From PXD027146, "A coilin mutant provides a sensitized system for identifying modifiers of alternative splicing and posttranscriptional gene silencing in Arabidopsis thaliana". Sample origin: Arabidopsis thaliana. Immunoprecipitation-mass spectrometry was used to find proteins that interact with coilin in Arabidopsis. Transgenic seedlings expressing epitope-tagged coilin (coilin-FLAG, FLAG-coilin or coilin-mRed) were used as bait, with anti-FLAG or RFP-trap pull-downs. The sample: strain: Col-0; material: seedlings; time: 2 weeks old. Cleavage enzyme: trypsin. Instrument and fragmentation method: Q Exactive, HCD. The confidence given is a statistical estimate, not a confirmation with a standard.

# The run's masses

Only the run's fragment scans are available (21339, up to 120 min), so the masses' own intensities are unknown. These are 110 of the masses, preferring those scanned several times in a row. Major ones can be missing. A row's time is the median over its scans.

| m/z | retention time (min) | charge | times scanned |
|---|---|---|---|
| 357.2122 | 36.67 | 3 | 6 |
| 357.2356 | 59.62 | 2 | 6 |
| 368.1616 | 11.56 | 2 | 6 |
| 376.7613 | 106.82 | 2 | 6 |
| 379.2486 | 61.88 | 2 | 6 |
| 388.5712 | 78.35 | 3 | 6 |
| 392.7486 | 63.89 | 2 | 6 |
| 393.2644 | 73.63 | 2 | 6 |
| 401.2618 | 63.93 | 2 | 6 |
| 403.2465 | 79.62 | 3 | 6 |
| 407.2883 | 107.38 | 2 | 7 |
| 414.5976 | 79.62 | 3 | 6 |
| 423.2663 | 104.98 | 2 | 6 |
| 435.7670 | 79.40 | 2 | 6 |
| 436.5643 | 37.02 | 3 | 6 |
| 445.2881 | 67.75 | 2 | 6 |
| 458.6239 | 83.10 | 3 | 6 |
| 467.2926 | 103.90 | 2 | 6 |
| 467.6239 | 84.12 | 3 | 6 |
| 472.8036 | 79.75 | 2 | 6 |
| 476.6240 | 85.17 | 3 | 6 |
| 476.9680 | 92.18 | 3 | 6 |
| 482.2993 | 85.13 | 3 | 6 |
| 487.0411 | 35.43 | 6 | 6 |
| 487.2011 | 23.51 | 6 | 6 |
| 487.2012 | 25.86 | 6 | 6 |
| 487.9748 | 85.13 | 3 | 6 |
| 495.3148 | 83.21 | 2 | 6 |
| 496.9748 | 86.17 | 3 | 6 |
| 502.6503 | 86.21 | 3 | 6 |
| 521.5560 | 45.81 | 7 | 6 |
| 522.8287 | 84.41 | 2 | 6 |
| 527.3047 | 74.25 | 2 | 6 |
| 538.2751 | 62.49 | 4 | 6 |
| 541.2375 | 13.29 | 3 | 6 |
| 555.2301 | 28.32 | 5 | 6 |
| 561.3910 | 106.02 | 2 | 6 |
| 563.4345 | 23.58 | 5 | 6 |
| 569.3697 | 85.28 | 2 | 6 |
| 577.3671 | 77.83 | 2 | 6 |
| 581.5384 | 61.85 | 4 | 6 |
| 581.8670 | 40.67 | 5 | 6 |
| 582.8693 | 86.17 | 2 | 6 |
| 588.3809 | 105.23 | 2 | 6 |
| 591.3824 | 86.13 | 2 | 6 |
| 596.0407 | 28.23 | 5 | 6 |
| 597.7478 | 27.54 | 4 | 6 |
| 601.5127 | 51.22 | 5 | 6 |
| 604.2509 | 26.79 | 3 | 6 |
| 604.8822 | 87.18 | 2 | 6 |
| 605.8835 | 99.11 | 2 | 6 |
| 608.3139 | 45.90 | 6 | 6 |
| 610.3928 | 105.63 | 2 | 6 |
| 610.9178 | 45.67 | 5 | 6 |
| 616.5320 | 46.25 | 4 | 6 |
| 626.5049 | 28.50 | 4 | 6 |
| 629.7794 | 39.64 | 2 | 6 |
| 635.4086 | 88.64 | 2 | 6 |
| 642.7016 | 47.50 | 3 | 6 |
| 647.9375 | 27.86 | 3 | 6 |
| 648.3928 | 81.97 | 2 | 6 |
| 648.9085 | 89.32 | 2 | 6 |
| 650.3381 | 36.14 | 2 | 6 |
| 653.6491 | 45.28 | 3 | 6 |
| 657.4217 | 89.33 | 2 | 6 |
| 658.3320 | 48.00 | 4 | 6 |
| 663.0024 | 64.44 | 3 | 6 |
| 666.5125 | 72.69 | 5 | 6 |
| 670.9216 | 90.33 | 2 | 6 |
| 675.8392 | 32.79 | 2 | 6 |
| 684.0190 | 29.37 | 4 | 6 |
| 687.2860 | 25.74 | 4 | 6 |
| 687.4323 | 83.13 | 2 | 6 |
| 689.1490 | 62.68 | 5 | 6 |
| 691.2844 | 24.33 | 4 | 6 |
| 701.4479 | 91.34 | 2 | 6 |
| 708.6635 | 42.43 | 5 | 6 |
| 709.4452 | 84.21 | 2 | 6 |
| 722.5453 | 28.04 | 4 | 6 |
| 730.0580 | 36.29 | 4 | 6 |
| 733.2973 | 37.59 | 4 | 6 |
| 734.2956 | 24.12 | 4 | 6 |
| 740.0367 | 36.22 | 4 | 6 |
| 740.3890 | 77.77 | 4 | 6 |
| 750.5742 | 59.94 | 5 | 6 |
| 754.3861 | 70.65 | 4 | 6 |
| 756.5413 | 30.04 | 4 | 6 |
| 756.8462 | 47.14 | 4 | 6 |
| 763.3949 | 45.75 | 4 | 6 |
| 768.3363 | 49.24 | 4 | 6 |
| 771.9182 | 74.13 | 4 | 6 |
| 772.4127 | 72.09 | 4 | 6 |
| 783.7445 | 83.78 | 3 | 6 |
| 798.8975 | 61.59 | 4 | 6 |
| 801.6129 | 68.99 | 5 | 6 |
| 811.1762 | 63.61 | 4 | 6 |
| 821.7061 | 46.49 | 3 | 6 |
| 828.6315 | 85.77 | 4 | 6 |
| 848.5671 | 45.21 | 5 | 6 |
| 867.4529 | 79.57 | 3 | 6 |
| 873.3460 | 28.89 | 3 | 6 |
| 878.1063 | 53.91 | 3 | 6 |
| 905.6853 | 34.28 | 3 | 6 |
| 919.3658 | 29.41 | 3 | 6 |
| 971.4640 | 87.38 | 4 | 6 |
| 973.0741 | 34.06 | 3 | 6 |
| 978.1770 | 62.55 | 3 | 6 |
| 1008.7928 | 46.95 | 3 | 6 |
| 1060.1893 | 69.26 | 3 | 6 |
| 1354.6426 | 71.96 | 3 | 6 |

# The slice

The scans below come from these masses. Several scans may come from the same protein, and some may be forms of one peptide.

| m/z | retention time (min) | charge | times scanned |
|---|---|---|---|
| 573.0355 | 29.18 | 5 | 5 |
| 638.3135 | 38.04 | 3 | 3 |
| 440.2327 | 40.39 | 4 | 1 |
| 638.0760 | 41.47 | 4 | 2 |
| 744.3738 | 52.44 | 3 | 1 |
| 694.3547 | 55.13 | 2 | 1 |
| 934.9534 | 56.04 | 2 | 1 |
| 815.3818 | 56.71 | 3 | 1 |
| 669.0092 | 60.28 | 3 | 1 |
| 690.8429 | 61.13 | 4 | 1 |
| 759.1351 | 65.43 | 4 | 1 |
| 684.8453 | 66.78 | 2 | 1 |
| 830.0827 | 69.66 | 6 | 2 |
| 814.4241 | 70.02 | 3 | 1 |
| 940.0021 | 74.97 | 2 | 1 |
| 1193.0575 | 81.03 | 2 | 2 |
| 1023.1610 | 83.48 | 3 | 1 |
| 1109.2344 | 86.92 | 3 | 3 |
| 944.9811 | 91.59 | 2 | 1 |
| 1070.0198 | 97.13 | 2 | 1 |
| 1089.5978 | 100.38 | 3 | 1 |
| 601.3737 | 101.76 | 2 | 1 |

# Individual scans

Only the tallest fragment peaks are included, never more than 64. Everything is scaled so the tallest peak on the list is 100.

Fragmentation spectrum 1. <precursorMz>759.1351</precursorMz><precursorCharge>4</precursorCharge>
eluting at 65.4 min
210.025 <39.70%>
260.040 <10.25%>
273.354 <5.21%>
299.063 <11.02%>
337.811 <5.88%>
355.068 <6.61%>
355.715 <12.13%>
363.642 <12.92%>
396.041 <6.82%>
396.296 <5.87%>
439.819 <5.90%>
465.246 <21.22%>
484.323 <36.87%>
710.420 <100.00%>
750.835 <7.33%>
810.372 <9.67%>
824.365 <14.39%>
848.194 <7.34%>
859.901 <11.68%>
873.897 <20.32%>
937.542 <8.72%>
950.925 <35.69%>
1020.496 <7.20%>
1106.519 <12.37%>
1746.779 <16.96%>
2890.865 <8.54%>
Candidates:
  [Acetyl]-MDYMYGPGRHHLFVPGPVNIPEPVIR | fairly high
From: Serine--glyoxylate aminotransferase (AGT1, Q56YA5)
Assignments:
210.025 <39.70%> (?)
260.040 <10.25%> (?)
273.354 <5.21%> (?)
299.063 <11.02%> (?)
337.811 <5.88%> (?)
355.068 <6.61%> (?)
355.715 <12.13%> (y6(2+))
363.642 <12.92%> (?)
396.041 <6.82%> (?)
396.296 <5.87%> (?)
439.819 <5.90%> (?)
465.246 <21.22%> (int(PGPVN))
484.323 <36.87%> (y4)
710.420 <100.00%> (y6)
750.835 <7.33%> (b12(2+))
810.372 <9.67%> (?)
824.365 <14.39%> (b13(2+))
848.194 <7.34%> (?)
859.901 <11.68%> (?)
873.897 <20.32%> (b14(2+))
937.542 <8.72%> (y8)
950.925 <35.69%> (b16(2+))
1020.496 <7.20%> (?)
1106.519 <12.37%> (?)
1746.779 <16.96%> (b14)
2890.865 <8.54%> (?)

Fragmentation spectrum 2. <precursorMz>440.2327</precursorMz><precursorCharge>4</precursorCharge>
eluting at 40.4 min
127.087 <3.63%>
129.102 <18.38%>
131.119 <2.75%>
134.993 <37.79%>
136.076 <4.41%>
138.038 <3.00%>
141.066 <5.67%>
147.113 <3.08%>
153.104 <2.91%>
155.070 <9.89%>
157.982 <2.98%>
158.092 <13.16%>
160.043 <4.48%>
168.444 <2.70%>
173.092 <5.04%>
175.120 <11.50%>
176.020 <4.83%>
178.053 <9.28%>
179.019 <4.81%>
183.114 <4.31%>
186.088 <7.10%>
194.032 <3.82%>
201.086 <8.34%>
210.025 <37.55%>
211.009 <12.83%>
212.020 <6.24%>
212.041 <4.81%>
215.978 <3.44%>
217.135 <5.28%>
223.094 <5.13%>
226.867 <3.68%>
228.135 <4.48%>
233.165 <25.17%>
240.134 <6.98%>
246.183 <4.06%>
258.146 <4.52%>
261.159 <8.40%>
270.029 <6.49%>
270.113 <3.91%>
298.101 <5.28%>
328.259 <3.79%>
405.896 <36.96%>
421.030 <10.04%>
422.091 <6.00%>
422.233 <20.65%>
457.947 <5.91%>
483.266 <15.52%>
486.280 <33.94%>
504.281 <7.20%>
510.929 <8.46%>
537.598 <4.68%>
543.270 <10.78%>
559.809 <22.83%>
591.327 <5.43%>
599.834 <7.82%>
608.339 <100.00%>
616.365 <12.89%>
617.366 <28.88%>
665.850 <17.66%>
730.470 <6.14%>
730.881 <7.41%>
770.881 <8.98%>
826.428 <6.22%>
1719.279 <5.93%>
Candidates:
  INAEDPFKGFRPGPGR | high
From: Biotin carboxylase, chloroplastic (CAC2, O04983)
Assignments:
127.087 <3.63%> (?)
129.102 <18.38%> (?)
131.119 <2.75%> (?)
134.993 <37.79%> (?)
136.076 <4.41%> (?)
138.038 <3.00%> (?)
141.066 <5.67%> (?)
147.113 <3.08%> (?)
153.104 <2.91%> (?)
155.070 <9.89%> (?)
157.982 <2.98%> (?)
158.092 <13.16%> (y1-17)
160.043 <4.48%> (?)
168.444 <2.70%> (?)
173.092 <5.04%> (int(AE-28))
175.120 <11.50%> (y1)
176.020 <4.83%> (?)
178.053 <9.28%> (?)
179.019 <4.81%> (?)
183.114 <4.31%> (?)
186.088 <7.10%> (int(NA))
194.032 <3.82%> (?)
201.086 <8.34%> (int(AE))
210.025 <37.55%> (?)
211.009 <12.83%> (?)
212.020 <6.24%> (?)
212.041 <4.81%> (?)
215.978 <3.44%> (?)
217.135 <5.28%> (?)
223.094 <5.13%> (?)
226.867 <3.68%> (?)
228.135 <4.48%> (b2)
233.165 <25.17%> (?)
240.134 <6.98%> (?)
246.183 <4.06%> (?)
258.146 <4.52%> (?)
261.159 <8.40%> (?)
270.029 <6.49%> (?)
270.113 <3.91%> (?)
298.101 <5.28%> (?)
328.259 <3.79%> (?)
405.896 <36.96%> (y11(3+))
421.030 <10.04%> (?)
422.091 <6.00%> (?)
422.233 <20.65%> (y8(2+))
457.947 <5.91%> (?)
483.266 <15.52%> (y5)
486.280 <33.94%> (y9(2+))
504.281 <7.20%> (?)
510.929 <8.46%> (y14(3+))
537.598 <4.68%> (?)
543.270 <10.78%> (?)
559.809 <22.83%> (y10(2+))
591.327 <5.43%> (?)
599.834 <7.82%> (y11-17(2+))
608.339 <100.00%> (y11(2+))
616.365 <12.89%> (?)
617.366 <28.88%> (?)
665.850 <17.66%> (y12(2+))
730.470 <6.14%> (?)
730.881 <7.41%> (?)
770.881 <8.98%> (?)
826.428 <6.22%> (y8-17)
1719.279 <5.93%> (?)

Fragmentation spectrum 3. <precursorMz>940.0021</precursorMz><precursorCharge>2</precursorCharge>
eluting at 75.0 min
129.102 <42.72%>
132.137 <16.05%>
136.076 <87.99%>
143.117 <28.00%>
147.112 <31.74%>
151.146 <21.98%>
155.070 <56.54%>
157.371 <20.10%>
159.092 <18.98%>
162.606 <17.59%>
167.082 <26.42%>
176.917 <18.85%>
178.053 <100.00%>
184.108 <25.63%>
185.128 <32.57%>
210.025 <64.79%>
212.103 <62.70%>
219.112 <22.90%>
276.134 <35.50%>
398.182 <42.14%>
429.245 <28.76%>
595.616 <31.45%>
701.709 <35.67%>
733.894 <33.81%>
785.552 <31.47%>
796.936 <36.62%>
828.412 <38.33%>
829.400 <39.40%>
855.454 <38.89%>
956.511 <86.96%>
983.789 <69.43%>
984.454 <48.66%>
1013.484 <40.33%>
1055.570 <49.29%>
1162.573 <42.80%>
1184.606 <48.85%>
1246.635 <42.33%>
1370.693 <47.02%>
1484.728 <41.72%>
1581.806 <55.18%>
Candidates:
  LAIPNWEVTGFVEYIK | high
From: Protein DUF642 L-GALACTONO-1,4-LACTONE-RESPONSIVE GENE 2 (DGR2, Q94F20)
Assignments:
129.102 <42.72%> (y1-18)
132.137 <16.05%> (?)
136.076 <87.99%> (imm Y)
143.117 <28.00%> (?)
147.112 <31.74%> (y1)
151.146 <21.98%> (?)
155.070 <56.54%> (?)
157.371 <20.10%> (?)
159.092 <18.98%> (imm W)
162.606 <17.59%> (?)
167.082 <26.42%> (?)
176.917 <18.85%> (?)
178.053 <100.00%> (?)
184.108 <25.63%> (?)
185.128 <32.57%> (b2)
210.025 <64.79%> (?)
212.103 <62.70%> (?)
219.112 <22.90%> (?)
276.134 <35.50%> (?)
398.182 <42.14%> (int(PNW))
429.245 <28.76%> (?)
595.616 <31.45%> (?)
701.709 <35.67%> (?)
733.894 <33.81%> (?)
785.552 <31.47%> (?)
796.936 <36.62%> (?)
828.412 <38.33%> (?)
829.400 <39.40%> (?)
855.454 <38.89%> (y7)
956.511 <86.96%> (y8)
983.789 <69.43%> (?)
984.454 <48.66%> (?)
1013.484 <40.33%> (?)
1055.570 <49.29%> (y9)
1162.573 <42.80%> (?)
1184.606 <48.85%> (y10)
1246.635 <42.33%> (?)
1370.693 <47.02%> (y11)
1484.728 <41.72%> (y12)
1581.806 <55.18%> (y13)

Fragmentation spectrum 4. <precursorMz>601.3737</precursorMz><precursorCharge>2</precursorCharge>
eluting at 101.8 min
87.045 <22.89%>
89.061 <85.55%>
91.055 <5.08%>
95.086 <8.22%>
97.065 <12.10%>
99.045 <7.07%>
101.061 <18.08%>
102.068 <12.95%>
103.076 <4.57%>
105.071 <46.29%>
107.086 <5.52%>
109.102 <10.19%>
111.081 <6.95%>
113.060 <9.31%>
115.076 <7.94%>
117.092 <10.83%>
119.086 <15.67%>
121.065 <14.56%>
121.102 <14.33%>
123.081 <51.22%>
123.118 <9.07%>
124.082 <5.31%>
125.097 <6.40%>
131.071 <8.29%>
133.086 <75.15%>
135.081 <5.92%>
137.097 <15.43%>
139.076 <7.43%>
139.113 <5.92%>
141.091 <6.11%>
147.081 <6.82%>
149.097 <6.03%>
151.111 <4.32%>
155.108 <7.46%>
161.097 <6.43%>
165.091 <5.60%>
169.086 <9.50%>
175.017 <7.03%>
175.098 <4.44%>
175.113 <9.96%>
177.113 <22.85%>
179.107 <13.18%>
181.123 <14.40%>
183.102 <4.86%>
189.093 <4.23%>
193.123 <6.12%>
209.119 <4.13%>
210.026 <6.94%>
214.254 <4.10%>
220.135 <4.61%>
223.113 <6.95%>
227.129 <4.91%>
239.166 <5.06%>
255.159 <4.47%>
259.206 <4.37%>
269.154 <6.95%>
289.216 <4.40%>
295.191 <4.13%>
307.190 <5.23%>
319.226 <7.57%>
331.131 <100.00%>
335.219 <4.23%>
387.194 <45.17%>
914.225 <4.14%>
Candidates: unknown

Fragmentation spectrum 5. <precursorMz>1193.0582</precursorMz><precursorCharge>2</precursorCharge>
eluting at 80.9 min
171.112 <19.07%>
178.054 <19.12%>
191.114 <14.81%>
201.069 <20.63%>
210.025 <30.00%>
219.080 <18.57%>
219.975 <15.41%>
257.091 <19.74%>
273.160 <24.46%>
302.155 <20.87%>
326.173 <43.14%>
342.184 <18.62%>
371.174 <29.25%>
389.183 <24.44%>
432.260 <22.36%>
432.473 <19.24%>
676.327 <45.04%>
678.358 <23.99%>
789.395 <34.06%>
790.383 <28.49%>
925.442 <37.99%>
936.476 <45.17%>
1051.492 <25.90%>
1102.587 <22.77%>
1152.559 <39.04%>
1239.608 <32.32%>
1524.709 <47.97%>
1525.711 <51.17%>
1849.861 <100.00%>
Candidates:
  GLMSFPLDGNNSTDFIEDWVK | high
From: Beta carbonic anhydrase 1, chloroplastic (BCA1, P27140) (or a close relative)
Assignments:
171.112 <19.07%> (b2)
178.054 <19.12%> (?)
191.114 <14.81%> (?)
201.069 <20.63%> (int(MS-18))
210.025 <30.00%> (?)
219.080 <18.57%> (int(MS))
219.975 <15.41%> (?)
257.091 <19.74%> (?)
273.160 <24.46%> (?)
302.155 <20.87%> (b3)
326.173 <43.14%> (int(PLD))
342.184 <18.62%> (?)
371.174 <29.25%> (b4-18)
389.183 <24.44%> (b4)
432.260 <22.36%> (y3)
432.473 <19.24%> (?)
676.327 <45.04%> (y5)
678.358 <23.99%> (?)
789.395 <34.06%> (?)
790.383 <28.49%> (?)
925.442 <37.99%> (y16(2+))
936.476 <45.17%> (y7)
1051.492 <25.90%> (y8)
1102.587 <22.77%> (?)
1152.559 <39.04%> (y9)
1239.608 <32.32%> (y10)
1524.709 <47.97%> (y13)
1525.711 <51.17%> (y13 iso1)
1849.861 <100.00%> (y16)

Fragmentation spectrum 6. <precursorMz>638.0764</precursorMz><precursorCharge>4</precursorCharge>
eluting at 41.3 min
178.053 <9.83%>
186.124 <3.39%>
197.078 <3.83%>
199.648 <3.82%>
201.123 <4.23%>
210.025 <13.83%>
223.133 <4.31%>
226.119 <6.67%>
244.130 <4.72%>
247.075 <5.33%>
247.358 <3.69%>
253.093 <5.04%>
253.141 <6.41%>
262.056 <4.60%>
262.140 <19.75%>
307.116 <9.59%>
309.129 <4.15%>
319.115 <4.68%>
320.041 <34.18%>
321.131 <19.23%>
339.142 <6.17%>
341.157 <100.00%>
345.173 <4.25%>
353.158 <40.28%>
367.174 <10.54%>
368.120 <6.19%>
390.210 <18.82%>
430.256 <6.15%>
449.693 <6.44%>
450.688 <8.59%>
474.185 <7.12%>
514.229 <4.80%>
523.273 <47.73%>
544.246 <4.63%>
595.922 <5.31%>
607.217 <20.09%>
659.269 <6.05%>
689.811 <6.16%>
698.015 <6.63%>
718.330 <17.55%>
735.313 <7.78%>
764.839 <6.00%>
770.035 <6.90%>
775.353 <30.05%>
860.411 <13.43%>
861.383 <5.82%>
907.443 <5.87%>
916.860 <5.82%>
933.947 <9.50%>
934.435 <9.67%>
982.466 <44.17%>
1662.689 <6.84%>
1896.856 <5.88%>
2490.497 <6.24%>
Candidates:
  IKTDKPFGINGSMDLRDGVDASGR | fairly high
From: Photosystem II 10 kDa polypeptide, chloroplastic (PSBR, P27202)
Assignments:
178.053 <9.83%> (?)
186.124 <3.39%> (?)
197.078 <3.83%> (?)
199.648 <3.82%> (?)
201.123 <4.23%> (?)
210.025 <13.83%> (?)
223.133 <4.31%> (?)
226.119 <6.67%> (?)
244.130 <4.72%> (?)
247.075 <5.33%> (?)
247.358 <3.69%> (?)
253.093 <5.04%> (?)
253.141 <6.41%> (?)
262.056 <4.60%> (?)
262.140 <19.75%> (?)
307.116 <9.59%> (?)
309.129 <4.15%> (?)
319.115 <4.68%> (?)
320.041 <34.18%> (?)
321.131 <19.23%> (?)
339.142 <6.17%> (?)
341.157 <100.00%> (?)
345.173 <4.25%> (?)
353.158 <40.28%> (?)
367.174 <10.54%> (?)
368.120 <6.19%> (?)
390.210 <18.82%> (y4)
430.256 <6.15%> (?)
449.693 <6.44%> (?)
450.688 <8.59%> (?)
474.185 <7.12%> (?)
514.229 <4.80%> (?)
523.273 <47.73%> (y10(2+))
544.246 <4.63%> (?)
595.922 <5.31%> (?)
607.217 <20.09%> (?)
659.269 <6.05%> (?)
689.811 <6.16%> (y13(2+))
698.015 <6.63%> (y20(3+))
718.330 <17.55%> (y14(2+))
735.313 <7.78%> (?)
764.839 <6.00%> (?)
770.035 <6.90%> (y22(3+))
775.353 <30.05%> (y15(2+))
860.411 <13.43%> (y17(2+))
861.383 <5.82%> (?)
907.443 <5.87%> (?)
916.860 <5.82%> (?)
933.947 <9.50%> (y18(2+))
934.435 <9.67%> (?)
982.466 <44.17%> (y19(2+))
1662.689 <6.84%> (?)
1896.856 <5.88%> (?)
2490.497 <6.24%> (?)

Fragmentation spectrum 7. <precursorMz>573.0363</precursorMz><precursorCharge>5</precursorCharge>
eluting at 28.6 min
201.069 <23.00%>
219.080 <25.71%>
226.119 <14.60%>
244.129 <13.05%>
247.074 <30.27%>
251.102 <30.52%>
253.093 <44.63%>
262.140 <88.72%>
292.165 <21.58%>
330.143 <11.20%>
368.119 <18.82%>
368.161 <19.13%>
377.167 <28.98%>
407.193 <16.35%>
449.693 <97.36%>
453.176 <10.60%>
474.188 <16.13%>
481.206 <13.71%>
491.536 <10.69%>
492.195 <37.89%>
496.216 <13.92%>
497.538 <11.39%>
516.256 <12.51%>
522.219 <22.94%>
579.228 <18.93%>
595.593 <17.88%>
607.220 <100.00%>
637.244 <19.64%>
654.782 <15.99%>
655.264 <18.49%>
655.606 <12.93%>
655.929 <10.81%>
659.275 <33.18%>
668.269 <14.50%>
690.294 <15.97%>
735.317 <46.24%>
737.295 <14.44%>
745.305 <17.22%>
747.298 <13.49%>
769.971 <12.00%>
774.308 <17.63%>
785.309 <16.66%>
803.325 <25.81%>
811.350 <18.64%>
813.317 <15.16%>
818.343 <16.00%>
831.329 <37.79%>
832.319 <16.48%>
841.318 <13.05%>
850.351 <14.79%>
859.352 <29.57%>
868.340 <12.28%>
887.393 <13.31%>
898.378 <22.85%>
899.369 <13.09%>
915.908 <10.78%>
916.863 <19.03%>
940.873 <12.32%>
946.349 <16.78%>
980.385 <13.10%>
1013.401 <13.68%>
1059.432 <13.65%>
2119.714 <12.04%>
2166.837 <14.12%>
Candidates: no confident match

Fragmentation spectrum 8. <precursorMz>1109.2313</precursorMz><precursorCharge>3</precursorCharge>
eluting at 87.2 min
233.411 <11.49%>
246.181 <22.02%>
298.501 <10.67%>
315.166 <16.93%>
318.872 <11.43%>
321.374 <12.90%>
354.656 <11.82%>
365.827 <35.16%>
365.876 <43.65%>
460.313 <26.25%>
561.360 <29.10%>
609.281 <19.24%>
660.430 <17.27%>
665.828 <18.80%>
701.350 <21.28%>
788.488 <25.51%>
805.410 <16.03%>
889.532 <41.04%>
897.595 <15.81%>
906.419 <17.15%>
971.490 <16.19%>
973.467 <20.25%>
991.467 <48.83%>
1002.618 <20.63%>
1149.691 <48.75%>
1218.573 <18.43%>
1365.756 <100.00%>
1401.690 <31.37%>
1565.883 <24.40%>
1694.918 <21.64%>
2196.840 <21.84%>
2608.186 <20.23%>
Candidates:
  NSLKESSASSPELATEESISEFLTQVTTLVK | high
From: Biotin carboxyl carrier protein of acetyl-CoA carboxylase 1, chloroplastic (BCCP1, Q42533)
Assignments:
233.411 <11.49%> (?)
246.181 <22.02%> (y2)
298.501 <10.67%> (?)
315.166 <16.93%> (b3)
318.872 <11.43%> (?)
321.374 <12.90%> (?)
354.656 <11.82%> (?)
365.827 <35.16%> (?)
365.876 <43.65%> (?)
460.313 <26.25%> (y4)
561.360 <29.10%> (y5)
609.281 <19.24%> (b12(2+))
660.430 <17.27%> (y6)
665.828 <18.80%> (b13(2+))
701.350 <21.28%> (b14(2+))
788.488 <25.51%> (y7)
805.410 <16.03%> (?)
889.532 <41.04%> (y8)
897.595 <15.81%> (?)
906.419 <17.15%> (?)
971.490 <16.19%> (?)
973.467 <20.25%> (b10-18)
991.467 <48.83%> (b10)
1002.618 <20.63%> (y9)
1149.691 <48.75%> (y10)
1218.573 <18.43%> (?)
1365.756 <100.00%> (y12)
1401.690 <31.37%> (b14)
1565.883 <24.40%> (y14)
1694.918 <21.64%> (y15)
2196.840 <21.84%> (?)
2608.186 <20.23%> (?)

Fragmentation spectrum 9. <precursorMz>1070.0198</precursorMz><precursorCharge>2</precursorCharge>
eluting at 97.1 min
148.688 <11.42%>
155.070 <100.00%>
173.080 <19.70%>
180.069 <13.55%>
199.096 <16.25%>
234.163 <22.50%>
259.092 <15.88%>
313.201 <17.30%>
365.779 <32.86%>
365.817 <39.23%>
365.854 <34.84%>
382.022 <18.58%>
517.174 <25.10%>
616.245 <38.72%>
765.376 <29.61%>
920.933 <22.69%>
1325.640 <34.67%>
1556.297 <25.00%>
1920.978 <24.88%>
Candidates:
  [Acetyl]-SEEEVVVLNFWPSMFGAR | fairly high
From: Glutathione S-transferase U27 (GSTU27, Q9LZG7)
Assignments:
148.688 <11.42%> (?)
155.070 <100.00%> (?)
173.080 <19.70%> (?)
180.069 <13.55%> (?)
199.096 <16.25%> (?)
234.163 <22.50%> (?)
259.092 <15.88%> (b2)
313.201 <17.30%> (?)
365.779 <32.86%> (?)
365.817 <39.23%> (?)
365.854 <34.84%> (?)
382.022 <18.58%> (?)
517.174 <25.10%> (b4)
616.245 <38.72%> (b5)
765.376 <29.61%> (y7)
920.933 <22.69%> (?)
1325.640 <34.67%> (y11)
1556.297 <25.00%> (?)
1920.978 <24.88%> (?)

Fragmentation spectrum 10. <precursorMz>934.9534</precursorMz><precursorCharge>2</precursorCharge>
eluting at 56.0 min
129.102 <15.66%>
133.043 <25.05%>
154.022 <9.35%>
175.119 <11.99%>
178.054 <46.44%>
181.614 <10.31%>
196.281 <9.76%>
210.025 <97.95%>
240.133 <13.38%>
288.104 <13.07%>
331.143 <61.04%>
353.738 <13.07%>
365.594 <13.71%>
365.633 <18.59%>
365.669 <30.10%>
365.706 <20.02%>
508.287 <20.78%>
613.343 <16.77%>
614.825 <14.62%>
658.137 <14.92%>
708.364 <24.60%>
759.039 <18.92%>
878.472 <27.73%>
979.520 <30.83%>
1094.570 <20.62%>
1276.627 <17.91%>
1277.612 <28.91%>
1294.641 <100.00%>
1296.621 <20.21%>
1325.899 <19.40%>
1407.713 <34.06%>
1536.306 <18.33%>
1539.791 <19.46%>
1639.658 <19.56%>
Candidates:
  AVC[Carbamidomethyl]MISNNTAVAEVFSR | high
From: Tubulin alpha-5 chain (TUBA5, B9DHQ0) (or a close relative)
Assignments:
129.102 <15.66%> (?)
133.043 <25.05%> (imm C(cam))
154.022 <9.35%> (?)
175.119 <11.99%> (y1)
178.054 <46.44%> (?)
181.614 <10.31%> (?)
196.281 <9.76%> (?)
210.025 <97.95%> (?)
240.133 <13.38%> (?)
288.104 <13.07%> (?)
331.143 <61.04%> (b3)
353.738 <13.07%> (?)
365.594 <13.71%> (?)
365.633 <18.59%> (?)
365.669 <30.10%> (?)
365.706 <20.02%> (?)
508.287 <20.78%> (y4)
613.343 <16.77%> (?)
614.825 <14.62%> (?)
658.137 <14.92%> (?)
708.364 <24.60%> (y6)
759.039 <18.92%> (?)
878.472 <27.73%> (y8)
979.520 <30.83%> (y9)
1094.570 <20.62%> (?)
1276.627 <17.91%> (y12-18)
1277.612 <28.91%> (y12-17)
1294.641 <100.00%> (y12)
1296.621 <20.21%> (?)
1325.899 <19.40%> (?)
1407.713 <34.06%> (y13)
1536.306 <18.33%> (?)
1539.791 <19.46%> (?)
1639.658 <19.56%> (?)

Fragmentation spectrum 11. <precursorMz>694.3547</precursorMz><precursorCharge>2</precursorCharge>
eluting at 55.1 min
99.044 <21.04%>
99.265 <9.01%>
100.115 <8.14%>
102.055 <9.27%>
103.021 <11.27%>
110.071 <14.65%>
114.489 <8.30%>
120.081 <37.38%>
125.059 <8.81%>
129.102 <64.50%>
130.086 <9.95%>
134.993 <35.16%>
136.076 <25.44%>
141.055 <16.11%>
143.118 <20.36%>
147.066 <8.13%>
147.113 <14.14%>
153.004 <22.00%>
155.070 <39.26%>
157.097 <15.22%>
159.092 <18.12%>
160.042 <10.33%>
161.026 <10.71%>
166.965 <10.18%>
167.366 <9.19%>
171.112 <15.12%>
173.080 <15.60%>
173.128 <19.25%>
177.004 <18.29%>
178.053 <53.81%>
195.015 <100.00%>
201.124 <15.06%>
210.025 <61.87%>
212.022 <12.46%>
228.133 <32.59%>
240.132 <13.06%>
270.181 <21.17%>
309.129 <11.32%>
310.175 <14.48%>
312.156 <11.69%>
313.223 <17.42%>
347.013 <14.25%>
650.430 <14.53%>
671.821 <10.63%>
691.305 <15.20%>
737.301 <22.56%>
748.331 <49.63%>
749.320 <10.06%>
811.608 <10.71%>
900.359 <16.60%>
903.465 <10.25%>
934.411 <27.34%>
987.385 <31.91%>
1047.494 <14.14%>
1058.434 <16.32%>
Candidates:
  GIGLLWGPDC[Carbamidomethyl]TAK | high
From: Serine/threonine-protein phosphatase 7 long form homolog (MAIL3, Q9LNG5)
Assignments:
99.044 <21.04%> (?)
99.265 <9.01%> (?)
100.115 <8.14%> (?)
102.055 <9.27%> (?)
103.021 <11.27%> (?)
110.071 <14.65%> (?)
114.489 <8.30%> (?)
120.081 <37.38%> (?)
125.059 <8.81%> (?)
129.102 <64.50%> (y1-18)
130.086 <9.95%> (y1-17)
134.993 <35.16%> (?)
136.076 <25.44%> (?)
141.055 <16.11%> (?)
143.118 <20.36%> (a2)
147.066 <8.13%> (?)
147.113 <14.14%> (y1)
153.004 <22.00%> (?)
155.070 <39.26%> (?)
157.097 <15.22%> (?)
159.092 <18.12%> (imm W)
160.042 <10.33%> (?)
161.026 <10.71%> (?)
166.965 <10.18%> (?)
167.366 <9.19%> (?)
171.112 <15.12%> (b2)
173.080 <15.60%> (?)
173.128 <19.25%> (?)
177.004 <18.29%> (?)
178.053 <53.81%> (?)
195.015 <100.00%> (?)
201.124 <15.06%> (y2-17)
210.025 <61.87%> (?)
212.022 <12.46%> (?)
228.133 <32.59%> (b3)
240.132 <13.06%> (?)
270.181 <21.17%> (?)
309.129 <11.32%> (?)
310.175 <14.48%> (?)
312.156 <11.69%> (?)
313.223 <17.42%> (?)
347.013 <14.25%> (?)
650.430 <14.53%> (?)
671.821 <10.63%> (?)
691.305 <15.20%> (y6)
737.301 <22.56%> (?)
748.331 <49.63%> (y7)
749.320 <10.06%> (?)
811.608 <10.71%> (?)
900.359 <16.60%> (?)
903.465 <10.25%> (?)
934.411 <27.34%> (y8)
987.385 <31.91%> (?)
1047.494 <14.14%> (y9)
1058.434 <16.32%> (?)

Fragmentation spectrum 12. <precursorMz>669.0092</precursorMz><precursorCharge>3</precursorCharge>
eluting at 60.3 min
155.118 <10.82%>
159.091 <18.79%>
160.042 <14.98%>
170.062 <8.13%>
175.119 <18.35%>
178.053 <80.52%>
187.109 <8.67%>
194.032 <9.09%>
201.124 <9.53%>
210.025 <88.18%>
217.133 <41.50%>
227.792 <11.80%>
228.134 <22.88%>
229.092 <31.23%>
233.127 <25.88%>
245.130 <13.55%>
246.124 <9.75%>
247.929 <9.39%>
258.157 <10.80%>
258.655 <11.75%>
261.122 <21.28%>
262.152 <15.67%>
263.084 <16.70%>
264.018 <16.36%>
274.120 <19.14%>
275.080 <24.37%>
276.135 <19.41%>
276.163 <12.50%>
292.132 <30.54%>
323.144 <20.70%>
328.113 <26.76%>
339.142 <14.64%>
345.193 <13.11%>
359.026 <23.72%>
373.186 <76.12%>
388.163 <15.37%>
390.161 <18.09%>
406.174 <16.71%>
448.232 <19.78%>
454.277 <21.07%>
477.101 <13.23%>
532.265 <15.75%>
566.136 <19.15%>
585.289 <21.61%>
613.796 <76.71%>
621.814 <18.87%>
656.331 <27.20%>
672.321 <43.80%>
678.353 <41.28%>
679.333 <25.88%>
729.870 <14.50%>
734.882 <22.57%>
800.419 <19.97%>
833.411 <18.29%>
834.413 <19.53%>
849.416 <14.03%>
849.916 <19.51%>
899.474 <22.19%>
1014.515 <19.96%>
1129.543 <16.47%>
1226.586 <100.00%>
Candidates:
  RTPVSDKEIESIMLGGC[Carbamidomethyl]I | fairly high
From: Uncharacterized protein (AXX17_At5g23830, A0A178UDV0)
Assignments:
155.118 <10.82%> (?)
159.091 <18.79%> (?)
160.042 <14.98%> (?)
170.062 <8.13%> (?)
175.119 <18.35%> (?)
178.053 <80.52%> (?)
187.109 <8.67%> (?)
194.032 <9.09%> (?)
201.124 <9.53%> (?)
210.025 <88.18%> (?)
217.133 <41.50%> (?)
227.792 <11.80%> (?)
228.134 <22.88%> (?)
229.092 <31.23%> (?)
233.127 <25.88%> (?)
245.130 <13.55%> (?)
246.124 <9.75%> (?)
247.929 <9.39%> (?)
258.157 <10.80%> (b2)
258.655 <11.75%> (?)
261.122 <21.28%> (?)
262.152 <15.67%> (b5-18(2+))
263.084 <16.70%> (?)
264.018 <16.36%> (?)
274.120 <19.14%> (y2-18)
275.080 <24.37%> (?)
276.135 <19.41%> (?)
276.163 <12.50%> (?)
292.132 <30.54%> (y2)
323.144 <20.70%> (?)
328.113 <26.76%> (?)
339.142 <14.64%> (?)
345.193 <13.11%> (?)
359.026 <23.72%> (?)
373.186 <76.12%> (?)
388.163 <15.37%> (y4-18)
390.161 <18.09%> (?)
406.174 <16.71%> (y4)
448.232 <19.78%> (b8-18(2+))
454.277 <21.07%> (b4)
477.101 <13.23%> (?)
532.265 <15.75%> (?)
566.136 <19.15%> (?)
585.289 <21.61%> (?)
613.796 <76.71%> (?)
621.814 <18.87%> (b11(2+))
656.331 <27.20%> (b6)
672.321 <43.80%> (?)
678.353 <41.28%> (b12(2+))
679.333 <25.88%> (?)
729.870 <14.50%> (?)
734.882 <22.57%> (b13-18(2+))
800.419 <19.97%> (b14(2+))
833.411 <18.29%> (?)
834.413 <19.53%> (?)
849.416 <14.03%> (?)
849.916 <19.51%> (?)
899.474 <22.19%> (?)
1014.515 <19.96%> (?)
1129.543 <16.47%> (?)
1226.586 <100.00%> (?)

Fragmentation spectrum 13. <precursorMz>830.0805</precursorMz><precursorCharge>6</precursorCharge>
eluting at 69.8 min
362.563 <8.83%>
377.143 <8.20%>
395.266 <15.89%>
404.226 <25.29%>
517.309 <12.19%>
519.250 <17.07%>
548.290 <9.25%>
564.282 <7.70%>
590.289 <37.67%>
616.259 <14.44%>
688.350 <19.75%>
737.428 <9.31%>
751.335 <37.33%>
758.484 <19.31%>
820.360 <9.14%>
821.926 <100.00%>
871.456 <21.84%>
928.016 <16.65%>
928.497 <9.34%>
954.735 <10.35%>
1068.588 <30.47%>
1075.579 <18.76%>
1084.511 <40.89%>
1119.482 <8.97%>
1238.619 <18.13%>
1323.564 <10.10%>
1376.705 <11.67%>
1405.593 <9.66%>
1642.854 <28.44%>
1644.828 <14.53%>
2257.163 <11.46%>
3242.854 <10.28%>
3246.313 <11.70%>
Candidates: unassigned

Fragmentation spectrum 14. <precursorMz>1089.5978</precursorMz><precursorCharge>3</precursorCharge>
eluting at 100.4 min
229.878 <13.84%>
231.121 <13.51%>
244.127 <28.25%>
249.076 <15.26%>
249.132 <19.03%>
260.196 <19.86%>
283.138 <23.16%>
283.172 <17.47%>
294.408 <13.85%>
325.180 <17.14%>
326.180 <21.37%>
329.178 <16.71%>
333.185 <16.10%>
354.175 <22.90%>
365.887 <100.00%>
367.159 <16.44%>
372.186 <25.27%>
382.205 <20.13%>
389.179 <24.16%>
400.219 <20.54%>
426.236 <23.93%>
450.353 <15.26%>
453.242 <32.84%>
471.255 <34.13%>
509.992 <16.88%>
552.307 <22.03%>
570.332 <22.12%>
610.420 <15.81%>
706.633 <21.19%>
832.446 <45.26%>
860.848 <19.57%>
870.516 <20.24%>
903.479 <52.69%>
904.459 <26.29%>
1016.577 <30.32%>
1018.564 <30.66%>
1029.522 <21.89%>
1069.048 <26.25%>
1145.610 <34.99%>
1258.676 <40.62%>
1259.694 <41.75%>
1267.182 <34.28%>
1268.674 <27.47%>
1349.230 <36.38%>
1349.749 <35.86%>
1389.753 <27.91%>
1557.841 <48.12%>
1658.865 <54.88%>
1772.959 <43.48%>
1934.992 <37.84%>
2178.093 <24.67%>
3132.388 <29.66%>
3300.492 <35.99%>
Candidates:
  VGATAAVYTAAILEYLTAEVLELAGNASKDLK via the M+1 peak | fairly high
From: Probable histone H2A variant 3 (At1g52740, Q9C944)
Assignments:
229.878 <13.84%> (?)
231.121 <13.51%> (?)
244.127 <28.25%> (int(ATA))
249.076 <15.26%> (?)
249.132 <19.03%> (?)
260.196 <19.86%> (y2)
283.138 <23.16%> (?)
283.172 <17.47%> (?)
294.408 <13.85%> (?)
325.180 <17.14%> (?)
326.180 <21.37%> (?)
329.178 <16.71%> (b4)
333.185 <16.10%> (?)
354.175 <22.90%> (?)
365.887 <100.00%> (?)
367.159 <16.44%> (?)
372.186 <25.27%> (?)
382.205 <20.13%> (b5-18)
389.179 <24.16%> (?)
400.219 <20.54%> (b5)
426.236 <23.93%> (?)
450.353 <15.26%> (?)
453.242 <32.84%> (b6-18)
471.255 <34.13%> (b6)
509.992 <16.88%> (?)
552.307 <22.03%> (b7-18)
570.332 <22.12%> (b7)
610.420 <15.81%> (?)
706.633 <21.19%> (?)
832.446 <45.26%> (y8)
860.848 <19.57%> (?)
870.516 <20.24%> (?)
903.479 <52.69%> (y9)
904.459 <26.29%> (?)
1016.577 <30.32%> (y10)
1018.564 <30.66%> (?)
1029.522 <21.89%> (?)
1069.048 <26.25%> (?)
1145.610 <34.99%> (y11)
1258.676 <40.62%> (y12)
1259.694 <41.75%> (?)
1267.182 <34.28%> (y24(2+))
1268.674 <27.47%> (?)
1349.230 <36.38%> (?)
1349.749 <35.86%> (?)
1389.753 <27.91%> (y26-17(2+))
1557.841 <48.12%> (y15)
1658.865 <54.88%> (y16)
1772.959 <43.48%> (?)
1934.992 <37.84%> (?)
2178.093 <24.67%> (?)
3132.388 <29.66%> (?)
3300.492 <35.99%> (?)

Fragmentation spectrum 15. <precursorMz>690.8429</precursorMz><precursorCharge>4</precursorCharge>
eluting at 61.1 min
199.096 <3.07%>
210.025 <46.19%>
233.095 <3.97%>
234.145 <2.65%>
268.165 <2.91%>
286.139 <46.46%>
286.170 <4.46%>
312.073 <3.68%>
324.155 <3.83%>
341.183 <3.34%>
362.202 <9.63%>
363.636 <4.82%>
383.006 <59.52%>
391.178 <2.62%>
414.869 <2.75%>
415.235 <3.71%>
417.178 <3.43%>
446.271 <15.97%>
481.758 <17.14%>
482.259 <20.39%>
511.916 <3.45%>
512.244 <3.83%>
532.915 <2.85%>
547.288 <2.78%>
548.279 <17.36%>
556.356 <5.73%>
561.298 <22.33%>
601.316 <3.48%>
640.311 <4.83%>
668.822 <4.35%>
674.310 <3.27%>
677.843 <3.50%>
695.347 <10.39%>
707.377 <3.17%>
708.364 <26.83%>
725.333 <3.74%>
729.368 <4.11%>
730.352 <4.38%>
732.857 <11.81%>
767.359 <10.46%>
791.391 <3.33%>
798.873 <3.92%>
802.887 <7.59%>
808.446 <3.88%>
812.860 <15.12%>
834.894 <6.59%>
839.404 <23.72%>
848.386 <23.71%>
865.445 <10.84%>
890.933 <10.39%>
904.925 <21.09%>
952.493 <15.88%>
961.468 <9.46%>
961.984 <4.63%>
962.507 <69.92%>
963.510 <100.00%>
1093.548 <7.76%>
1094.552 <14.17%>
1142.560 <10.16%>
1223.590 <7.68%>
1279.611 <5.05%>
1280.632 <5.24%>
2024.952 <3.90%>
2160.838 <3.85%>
Candidates:
  FGGLRDGYYIHGQC[Carbamidomethyl]AIIMFDVTAR | fairly high
From: GTP-binding nuclear protein Ran-1 (RAN1, P41916) (or a close relative)
Assignments:
199.096 <3.07%> (?)
210.025 <46.19%> (?)
233.095 <3.97%> (?)
234.145 <2.65%> (?)
268.165 <2.91%> (?)
286.139 <46.46%> (?)
286.170 <4.46%> (?)
312.073 <3.68%> (?)
324.155 <3.83%> (?)
341.183 <3.34%> (?)
362.202 <9.63%> (?)
363.636 <4.82%> (?)
383.006 <59.52%> (?)
391.178 <2.62%> (?)
414.869 <2.75%> (?)
415.235 <3.71%> (?)
417.178 <3.43%> (?)
446.271 <15.97%> (y4)
481.758 <17.14%> (?)
482.259 <20.39%> (?)
511.916 <3.45%> (?)
512.244 <3.83%> (?)
532.915 <2.85%> (?)
547.288 <2.78%> (?)
548.279 <17.36%> (?)
556.356 <5.73%> (?)
561.298 <22.33%> (y5)
601.316 <3.48%> (?)
640.311 <4.83%> (b11(2+))
668.822 <4.35%> (b12(2+))
674.310 <3.27%> (?)
677.843 <3.50%> (?)
695.347 <10.39%> (?)
707.377 <3.17%> (?)
708.364 <26.83%> (y6)
725.333 <3.74%> (?)
729.368 <4.11%> (?)
730.352 <4.38%> (?)
732.857 <11.81%> (b13(2+))
767.359 <10.46%> (?)
791.391 <3.33%> (?)
798.873 <3.92%> (?)
802.887 <7.59%> (?)
808.446 <3.88%> (?)
812.860 <15.12%> (b14(2+))
834.894 <6.59%> (?)
839.404 <23.72%> (y7)
848.386 <23.71%> (b15(2+))
865.445 <10.84%> (?)
890.933 <10.39%> (?)
904.925 <21.09%> (b16(2+))
952.493 <15.88%> (y8)
961.468 <9.46%> (b17(2+))
961.984 <4.63%> (?)
962.507 <69.92%> (?)
963.510 <100.00%> (?)
1093.548 <7.76%> (?)
1094.552 <14.17%> (?)
1142.560 <10.16%> (b10)
1223.590 <7.68%> (?)
1279.611 <5.05%> (b11)
1280.632 <5.24%> (?)
2024.952 <3.90%> (?)
2160.838 <3.85%> (?)
Further peaks fit a co-eluting peptide: GVEMPGLFWGASK (2+), giving y2 234.145, b3 286.139, y4 362.202, b4 417.178, y5 548.279, y6 695.347, y9 962.507, y10 1093.548

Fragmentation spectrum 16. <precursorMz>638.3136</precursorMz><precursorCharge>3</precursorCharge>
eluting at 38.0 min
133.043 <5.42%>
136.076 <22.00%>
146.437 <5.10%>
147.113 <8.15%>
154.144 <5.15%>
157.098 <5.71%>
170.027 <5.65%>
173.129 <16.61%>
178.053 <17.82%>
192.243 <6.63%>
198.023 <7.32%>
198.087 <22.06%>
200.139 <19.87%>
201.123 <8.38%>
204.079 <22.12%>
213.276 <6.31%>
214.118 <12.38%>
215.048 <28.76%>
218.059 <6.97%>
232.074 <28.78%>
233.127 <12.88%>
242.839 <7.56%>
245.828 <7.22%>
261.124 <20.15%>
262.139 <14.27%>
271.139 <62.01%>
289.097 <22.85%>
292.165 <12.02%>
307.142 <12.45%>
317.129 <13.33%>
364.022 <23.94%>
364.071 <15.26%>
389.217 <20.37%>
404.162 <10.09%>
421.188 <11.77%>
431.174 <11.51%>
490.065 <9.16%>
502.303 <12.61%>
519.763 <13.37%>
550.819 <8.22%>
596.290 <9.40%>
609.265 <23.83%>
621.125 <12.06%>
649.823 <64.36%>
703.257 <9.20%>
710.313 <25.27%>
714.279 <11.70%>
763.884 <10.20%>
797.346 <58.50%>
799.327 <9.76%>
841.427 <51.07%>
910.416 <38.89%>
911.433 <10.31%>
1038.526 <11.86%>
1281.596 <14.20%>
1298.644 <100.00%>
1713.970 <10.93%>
Candidates:
  AC[Carbamidomethyl]GVNIPYKISTSTNC[Carbamidomethyl]K | high
From: Non-specific lipid-transfer protein 1 (LTP1, Q42589)
Assignments:
133.043 <5.42%> (imm C(cam))
136.076 <22.00%> (imm Y)
146.437 <5.10%> (?)
147.113 <8.15%> (y1)
154.144 <5.15%> (?)
157.098 <5.71%> (int(GV))
170.027 <5.65%> (?)
173.129 <16.61%> (int(IS-28))
178.053 <17.82%> (?)
192.243 <6.63%> (?)
198.023 <7.32%> (?)
198.087 <22.06%> (?)
200.139 <19.87%> (?)
201.123 <8.38%> (int(IS))
204.079 <22.12%> (a2)
213.276 <6.31%> (?)
214.118 <12.38%> (int(VN))
215.048 <28.76%> (?)
218.059 <6.97%> (int(C[Carbamidomethyl]G))
232.074 <28.78%> (b2)
233.127 <12.88%> (int(PY-28))
242.839 <7.56%> (?)
245.828 <7.22%> (?)
261.124 <20.15%> (int(PY))
262.139 <14.27%> (?)
271.139 <62.01%> (int(GVN))
289.097 <22.85%> (b3)
292.165 <12.02%> (int(YK))
307.142 <12.45%> (y2)
317.129 <13.33%> (int(C[Carbamidomethyl]GV))
364.022 <23.94%> (?)
364.071 <15.26%> (?)
389.217 <20.37%> (int(PYK))
404.162 <10.09%> (y3-17)
421.188 <11.77%> (y3)
431.174 <11.51%> (?)
490.065 <9.16%> (?)
502.303 <12.61%> (int(IPYK))
519.763 <13.37%> (y9(2+))
550.819 <8.22%> (?)
596.290 <9.40%> (?)
609.265 <23.83%> (y5)
621.125 <12.06%> (?)
649.823 <64.36%> (y11(2+))
703.257 <9.20%> (?)
710.313 <25.27%> (y6)
714.279 <11.70%> (?)
763.884 <10.20%> (?)
797.346 <58.50%> (y7)
799.327 <9.76%> (?)
841.427 <51.07%> (y15(2+))
910.416 <38.89%> (y8)
911.433 <10.31%> (?)
1038.526 <11.86%> (y9)
1281.596 <14.20%> (y11-17)
1298.644 <100.00%> (y11)
1713.970 <10.93%> (?)

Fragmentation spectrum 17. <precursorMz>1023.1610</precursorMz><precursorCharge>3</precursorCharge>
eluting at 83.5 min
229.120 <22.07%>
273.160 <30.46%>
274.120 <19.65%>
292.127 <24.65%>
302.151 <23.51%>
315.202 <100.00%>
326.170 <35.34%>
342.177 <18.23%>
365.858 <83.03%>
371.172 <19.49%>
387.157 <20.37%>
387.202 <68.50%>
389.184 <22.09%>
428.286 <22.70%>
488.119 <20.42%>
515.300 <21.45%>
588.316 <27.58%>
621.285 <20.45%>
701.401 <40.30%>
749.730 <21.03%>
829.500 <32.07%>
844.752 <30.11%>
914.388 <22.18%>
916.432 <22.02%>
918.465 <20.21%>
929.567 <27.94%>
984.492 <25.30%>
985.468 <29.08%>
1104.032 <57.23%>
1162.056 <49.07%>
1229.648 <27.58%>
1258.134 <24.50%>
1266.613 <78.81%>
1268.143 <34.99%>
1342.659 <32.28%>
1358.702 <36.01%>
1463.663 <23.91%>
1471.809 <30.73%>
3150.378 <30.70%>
Against scan 5, this peptide measures about 682.36 Da heavier. Shared peaks include that scan's b3 and b4. Shifted by that mass, divided by the ion's charge: scan 5's y5 to 1358.702 (y11 here), y16(2+) to 1266.613 (y22(2+) here).
Candidates:
  GLMSFPLDGNNSTDFIEDWVKIC[Carbamidomethyl]LPAK | fairly high
From: Beta carbonic anhydrase 1, chloroplastic (BCA1, P27140) (or a close relative)
Assignments:
229.120 <22.07%> (int(LD))
273.160 <30.46%> (?)
274.120 <19.65%> (int(IC[Carbamidomethyl]))
292.127 <24.65%> (?)
302.151 <23.51%> (b3)
315.202 <100.00%> (y3)
326.170 <35.34%> (int(PLD))
342.177 <18.23%> (?)
365.858 <83.03%> (?)
371.172 <19.49%> (b4-18)
387.157 <20.37%> (?)
387.202 <68.50%> (int(IC[Carbamidomethyl]L))
389.184 <22.09%> (b4)
428.286 <22.70%> (y4)
488.119 <20.42%> (?)
515.300 <21.45%> (int(KIC[Carbamidomethyl]L))
588.316 <27.58%> (y5)
621.285 <20.45%> (?)
701.401 <40.30%> (y6)
749.730 <21.03%> (?)
829.500 <32.07%> (y7)
844.752 <30.11%> (?)
914.388 <22.18%> (?)
916.432 <22.02%> (?)
918.465 <20.21%> (?)
929.567 <27.94%> (?)
984.492 <25.30%> (?)
985.468 <29.08%> (?)
1104.032 <57.23%> (y19(2+))
1162.056 <49.07%> (?)
1229.648 <27.58%> (y10)
1258.134 <24.50%> (y22-17(2+))
1266.613 <78.81%> (y22(2+))
1268.143 <34.99%> (?)
1342.659 <32.28%> (?)
1358.702 <36.01%> (y11)
1463.663 <23.91%> (?)
1471.809 <30.73%> (y12)
3150.378 <30.70%> (?)

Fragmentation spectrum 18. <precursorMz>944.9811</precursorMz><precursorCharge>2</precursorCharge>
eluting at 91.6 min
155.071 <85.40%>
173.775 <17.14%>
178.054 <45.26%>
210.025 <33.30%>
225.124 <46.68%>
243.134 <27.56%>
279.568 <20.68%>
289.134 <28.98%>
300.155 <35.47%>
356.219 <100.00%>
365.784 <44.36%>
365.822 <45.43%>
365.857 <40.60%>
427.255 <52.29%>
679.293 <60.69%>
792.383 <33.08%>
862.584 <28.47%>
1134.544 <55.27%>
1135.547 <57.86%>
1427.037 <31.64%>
Candidates: no confident match

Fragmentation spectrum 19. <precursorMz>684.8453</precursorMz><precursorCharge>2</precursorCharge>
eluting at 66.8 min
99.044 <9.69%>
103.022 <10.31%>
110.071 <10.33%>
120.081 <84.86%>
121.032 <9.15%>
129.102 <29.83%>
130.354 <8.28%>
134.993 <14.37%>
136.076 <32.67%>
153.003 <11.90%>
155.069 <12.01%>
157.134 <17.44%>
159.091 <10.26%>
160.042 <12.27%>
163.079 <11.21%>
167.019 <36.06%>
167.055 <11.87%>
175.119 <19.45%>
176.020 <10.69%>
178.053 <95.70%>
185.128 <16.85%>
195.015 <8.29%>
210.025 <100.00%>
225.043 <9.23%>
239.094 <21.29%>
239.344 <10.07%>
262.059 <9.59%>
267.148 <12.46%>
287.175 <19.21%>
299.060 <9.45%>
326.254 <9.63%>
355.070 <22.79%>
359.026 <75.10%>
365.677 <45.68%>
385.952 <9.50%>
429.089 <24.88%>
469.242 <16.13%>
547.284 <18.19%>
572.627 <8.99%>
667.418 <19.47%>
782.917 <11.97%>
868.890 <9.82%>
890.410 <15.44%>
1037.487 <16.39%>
Candidates:
  ALFFDLDGISDR | medium
From: Thiosulfate/3-mercaptopyruvate sulfurtransferase 1, mitochondrial (STR1, O64530), if the peptide is right
Assignments:
99.044 <9.69%> (?)
103.022 <10.31%> (?)
110.071 <10.33%> (?)
120.081 <84.86%> (imm F)
121.032 <9.15%> (?)
129.102 <29.83%> (?)
130.354 <8.28%> (?)
134.993 <14.37%> (?)
136.076 <32.67%> (?)
153.003 <11.90%> (?)
155.069 <12.01%> (?)
157.134 <17.44%> (a2)
159.091 <10.26%> (?)
160.042 <12.27%> (?)
163.079 <11.21%> (?)
167.019 <36.06%> (?)
167.055 <11.87%> (?)
175.119 <19.45%> (y1)
176.020 <10.69%> (?)
178.053 <95.70%> (?)
185.128 <16.85%> (b2)
195.015 <8.29%> (?)
210.025 <100.00%> (?)
225.043 <9.23%> (?)
239.094 <21.29%> (?)
239.344 <10.07%> (?)
262.059 <9.59%> (?)
267.148 <12.46%> (?)
287.175 <19.21%> (?)
299.060 <9.45%> (?)
326.254 <9.63%> (?)
355.070 <22.79%> (?)
359.026 <75.10%> (?)
365.677 <45.68%> (?)
385.952 <9.50%> (?)
429.089 <24.88%> (?)
469.242 <16.13%> (?)
547.284 <18.19%> (y5)
572.627 <8.99%> (?)
667.418 <19.47%> (?)
782.917 <11.97%> (?)
868.890 <9.82%> (?)
890.410 <15.44%> (y8)
1037.487 <16.39%> (y9)

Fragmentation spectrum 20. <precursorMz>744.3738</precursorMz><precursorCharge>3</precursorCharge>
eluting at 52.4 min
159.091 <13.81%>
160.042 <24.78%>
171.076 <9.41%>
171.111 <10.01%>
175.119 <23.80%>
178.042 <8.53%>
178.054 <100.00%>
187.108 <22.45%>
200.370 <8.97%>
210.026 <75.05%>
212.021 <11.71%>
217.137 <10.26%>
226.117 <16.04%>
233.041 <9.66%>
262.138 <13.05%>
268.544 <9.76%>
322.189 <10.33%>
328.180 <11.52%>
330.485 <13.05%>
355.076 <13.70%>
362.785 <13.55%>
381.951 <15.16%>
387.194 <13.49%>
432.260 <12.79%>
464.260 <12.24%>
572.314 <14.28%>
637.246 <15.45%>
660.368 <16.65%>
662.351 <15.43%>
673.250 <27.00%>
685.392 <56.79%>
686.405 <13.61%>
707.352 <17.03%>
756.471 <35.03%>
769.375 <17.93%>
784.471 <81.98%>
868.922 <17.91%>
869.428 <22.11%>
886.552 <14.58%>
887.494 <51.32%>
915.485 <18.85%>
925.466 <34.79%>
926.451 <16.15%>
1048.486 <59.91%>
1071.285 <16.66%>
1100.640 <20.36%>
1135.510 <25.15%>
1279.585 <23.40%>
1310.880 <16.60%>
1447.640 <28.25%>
Candidates:
  NRSTIIVPAGSSPDEGWAAFR | fairly high
From: Transcription factor Pur-alpha 1 (PURA1, Q9SKZ1)
Assignments:
159.091 <13.81%> (imm W)
160.042 <24.78%> (?)
171.076 <9.41%> (?)
171.111 <10.01%> (?)
175.119 <23.80%> (y1)
178.042 <8.53%> (?)
178.054 <100.00%> (?)
187.108 <22.45%> (?)
200.370 <8.97%> (?)
210.026 <75.05%> (?)
212.021 <11.71%> (?)
217.137 <10.26%> (?)
226.117 <16.04%> (int(PAG))
233.041 <9.66%> (?)
262.138 <13.05%> (?)
268.544 <9.76%> (?)
322.189 <10.33%> (y2)
328.180 <11.52%> (?)
330.485 <13.05%> (?)
355.076 <13.70%> (?)
362.785 <13.55%> (?)
381.951 <15.16%> (?)
387.194 <13.49%> (?)
432.260 <12.79%> (b8-18(2+))
464.260 <12.24%> (y4)
572.314 <14.28%> (b5)
637.246 <15.45%> (?)
660.368 <16.65%> (?)
662.351 <15.43%> (?)
673.250 <27.00%> (?)
685.392 <56.79%> (b6)
686.405 <13.61%> (?)
707.352 <17.03%> (y6)
756.471 <35.03%> (a7)
769.375 <17.93%> (?)
784.471 <81.98%> (b7)
868.922 <17.91%> (?)
869.428 <22.11%> (?)
886.552 <14.58%> (?)
887.494 <51.32%> (?)
915.485 <18.85%> (?)
925.466 <34.79%> (?)
926.451 <16.15%> (?)
1048.486 <59.91%> (y9)
1071.285 <16.66%> (?)
1100.640 <20.36%> (?)
1135.510 <25.15%> (y10)
1279.585 <23.40%> (y12)
1310.880 <16.60%> (?)
1447.640 <28.25%> (y14)

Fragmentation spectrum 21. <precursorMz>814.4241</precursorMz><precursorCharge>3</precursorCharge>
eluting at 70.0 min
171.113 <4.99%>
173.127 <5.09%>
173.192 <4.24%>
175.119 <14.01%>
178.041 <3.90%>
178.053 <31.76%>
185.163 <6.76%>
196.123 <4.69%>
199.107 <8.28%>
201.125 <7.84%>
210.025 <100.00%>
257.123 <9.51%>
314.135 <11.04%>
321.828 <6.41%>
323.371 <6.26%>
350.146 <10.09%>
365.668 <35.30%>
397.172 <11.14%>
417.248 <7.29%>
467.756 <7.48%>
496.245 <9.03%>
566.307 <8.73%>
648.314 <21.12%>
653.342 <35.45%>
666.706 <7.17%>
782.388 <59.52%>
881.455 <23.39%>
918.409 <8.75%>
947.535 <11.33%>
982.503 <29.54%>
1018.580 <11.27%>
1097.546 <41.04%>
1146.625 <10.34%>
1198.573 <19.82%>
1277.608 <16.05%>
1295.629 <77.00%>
Candidates:
  IKYWLSVGAQPTDTVESMLFR | high
From: Small ribosomal subunit protein bS16cy (RPS16-1, O65686)
Assignments:
171.113 <4.99%> (int(PT-28))
173.127 <5.09%> (int(LS-28))
173.192 <4.24%> (?)
175.119 <14.01%> (y1)
178.041 <3.90%> (?)
178.053 <31.76%> (?)
185.163 <6.76%> (?)
196.123 <4.69%> (?)
199.107 <8.28%> (int(PT))
201.125 <7.84%> (int(LS))
210.025 <100.00%> (?)
257.123 <9.51%> (int(GAQ))
314.135 <11.04%> (int(PTD))
321.828 <6.41%> (?)
323.371 <6.26%> (?)
350.146 <10.09%> (?)
365.668 <35.30%> (?)
397.172 <11.14%> (?)
417.248 <7.29%> (?)
467.756 <7.48%> (?)
496.245 <9.03%> (?)
566.307 <8.73%> (y4)
648.314 <21.12%> (y11(2+))
653.342 <35.45%> (y5)
666.706 <7.17%> (?)
782.388 <59.52%> (y6)
881.455 <23.39%> (y7)
918.409 <8.75%> (?)
947.535 <11.33%> (b8)
982.503 <29.54%> (y8)
1018.580 <11.27%> (b9)
1097.546 <41.04%> (y9)
1146.625 <10.34%> (b10)
1198.573 <19.82%> (y10)
1277.608 <16.05%> (y11-18)
1295.629 <77.00%> (y11)

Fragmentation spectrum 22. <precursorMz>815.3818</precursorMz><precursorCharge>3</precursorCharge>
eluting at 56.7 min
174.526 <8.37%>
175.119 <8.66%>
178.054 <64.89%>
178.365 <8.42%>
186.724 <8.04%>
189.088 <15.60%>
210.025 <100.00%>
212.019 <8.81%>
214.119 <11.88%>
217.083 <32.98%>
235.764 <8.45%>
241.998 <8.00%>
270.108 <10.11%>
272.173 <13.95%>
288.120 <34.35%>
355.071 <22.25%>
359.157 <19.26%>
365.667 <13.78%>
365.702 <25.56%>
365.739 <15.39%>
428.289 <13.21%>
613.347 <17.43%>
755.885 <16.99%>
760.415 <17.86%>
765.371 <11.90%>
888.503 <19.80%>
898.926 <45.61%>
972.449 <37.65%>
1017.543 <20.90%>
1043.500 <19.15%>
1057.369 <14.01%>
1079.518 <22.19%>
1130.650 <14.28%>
Candidates:
  SEAAAAFGNDGC[Carbamidomethyl]YLEKFVQNPR | high
From: Biotin carboxylase, chloroplastic (CAC2, O04983)
Assignments:
174.526 <8.37%> (?)
175.119 <8.66%> (y1)
178.054 <64.89%> (?)
178.365 <8.42%> (?)
186.724 <8.04%> (?)
189.088 <15.60%> (a2)
210.025 <100.00%> (?)
212.019 <8.81%> (?)
214.119 <11.88%> (int(AAA))
217.083 <32.98%> (b2)
235.764 <8.45%> (?)
241.998 <8.00%> (?)
270.108 <10.11%> (b3-18)
272.173 <13.95%> (y2)
288.120 <34.35%> (b3)
355.071 <22.25%> (?)
359.157 <19.26%> (b4)
365.667 <13.78%> (?)
365.702 <25.56%> (?)
365.739 <15.39%> (?)
428.289 <13.21%> (?)
613.347 <17.43%> (y5)
755.885 <16.99%> (y12(2+))
760.415 <17.86%> (y6)
765.371 <11.90%> (?)
888.503 <19.80%> (y7)
898.926 <45.61%> (y15(2+))
972.449 <37.65%> (y16(2+))
1017.543 <20.90%> (y8)
1043.500 <19.15%> (y18(2+))
1057.369 <14.01%> (?)
1079.518 <22.19%> (?)
1130.650 <14.28%> (y9)

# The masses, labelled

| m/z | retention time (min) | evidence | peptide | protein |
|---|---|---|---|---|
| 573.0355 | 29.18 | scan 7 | unlabelled | - |
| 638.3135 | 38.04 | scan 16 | AC[Carbamidomethyl]GVNIPYKISTSTNC[Carbamidomethyl]K | LTP1 |
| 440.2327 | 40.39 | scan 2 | INAEDPFKGFRPGPGR | CAC2 |
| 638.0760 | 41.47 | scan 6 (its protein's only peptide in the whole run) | IKTDKPFGINGSMDLRDGVDASGR | PSBR (rests on one peptide) |
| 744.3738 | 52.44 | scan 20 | NRSTIIVPAGSSPDEGWAAFR | PURA1 |
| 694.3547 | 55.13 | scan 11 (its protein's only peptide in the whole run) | GIGLLWGPDC[Carbamidomethyl]TAK | MAIL3 (rests on one peptide) |
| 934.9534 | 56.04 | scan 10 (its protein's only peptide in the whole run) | AVC[Carbamidomethyl]MISNNTAVAEVFSR | TUBA5 (or a close relative) (rests on one peptide) |
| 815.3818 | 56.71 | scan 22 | SEAAAAFGNDGC[Carbamidomethyl]YLEKFVQNPR | CAC2 |
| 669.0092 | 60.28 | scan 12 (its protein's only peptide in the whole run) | RTPVSDKEIESIMLGGC[Carbamidomethyl]I | Uncharacterized protein (A0A178UDV0) (rests on one peptide) |
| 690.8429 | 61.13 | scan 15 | FGGLRDGYYIHGQC[Carbamidomethyl]AIIMFDVTAR | RAN1 (or a close relative) |
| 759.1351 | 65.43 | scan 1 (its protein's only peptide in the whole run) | [Acetyl]-MDYMYGPGRHHLFVPGPVNIPEPVIR | AGT1 (rests on one peptide) |
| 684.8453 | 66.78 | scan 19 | ALFFDLDGISDR (uncertain) | STR1, if the peptide is right |
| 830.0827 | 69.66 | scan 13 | unlabelled | - |
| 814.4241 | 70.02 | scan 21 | IKYWLSVGAQPTDTVESMLFR | RPS16-1 |
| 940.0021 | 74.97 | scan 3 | LAIPNWEVTGFVEYIK | DGR2 |
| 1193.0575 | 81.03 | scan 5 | GLMSFPLDGNNSTDFIEDWVK | BCA1 (or a close relative) |
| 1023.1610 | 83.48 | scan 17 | GLMSFPLDGNNSTDFIEDWVKIC[Carbamidomethyl]LPAK | BCA1 (or a close relative) |
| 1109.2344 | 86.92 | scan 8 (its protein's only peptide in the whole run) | NSLKESSASSPELATEESISEFLTQVTTLVK | BCCP1 (rests on one peptide) |
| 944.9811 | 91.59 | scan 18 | unlabelled | - |
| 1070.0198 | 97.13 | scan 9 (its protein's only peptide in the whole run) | [Acetyl]-SEEEVVVLNFWPSMFGAR | GSTU27 (rests on one peptide) |
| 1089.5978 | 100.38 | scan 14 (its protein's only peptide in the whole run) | VGATAAVYTAAILEYLTAEVLELAGNASKDLK via the M+1 peak | At1g52740 (rests on one peptide) |
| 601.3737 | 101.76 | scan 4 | unlabelled | - |

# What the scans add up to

- Scans 2 and 22: 2 peptides of Biotin carboxylase, chloroplastic (CAC2, O04983). These scans cover residues 258-279 and 411-426 of its 537 residues.
- Scans 5 and 17: 2 peptides of Beta carbonic anhydrase 1, chloroplastic (BCA1, P27140). These scans cover residues 235-261 of its 347 residues. Each could also come from a close relative.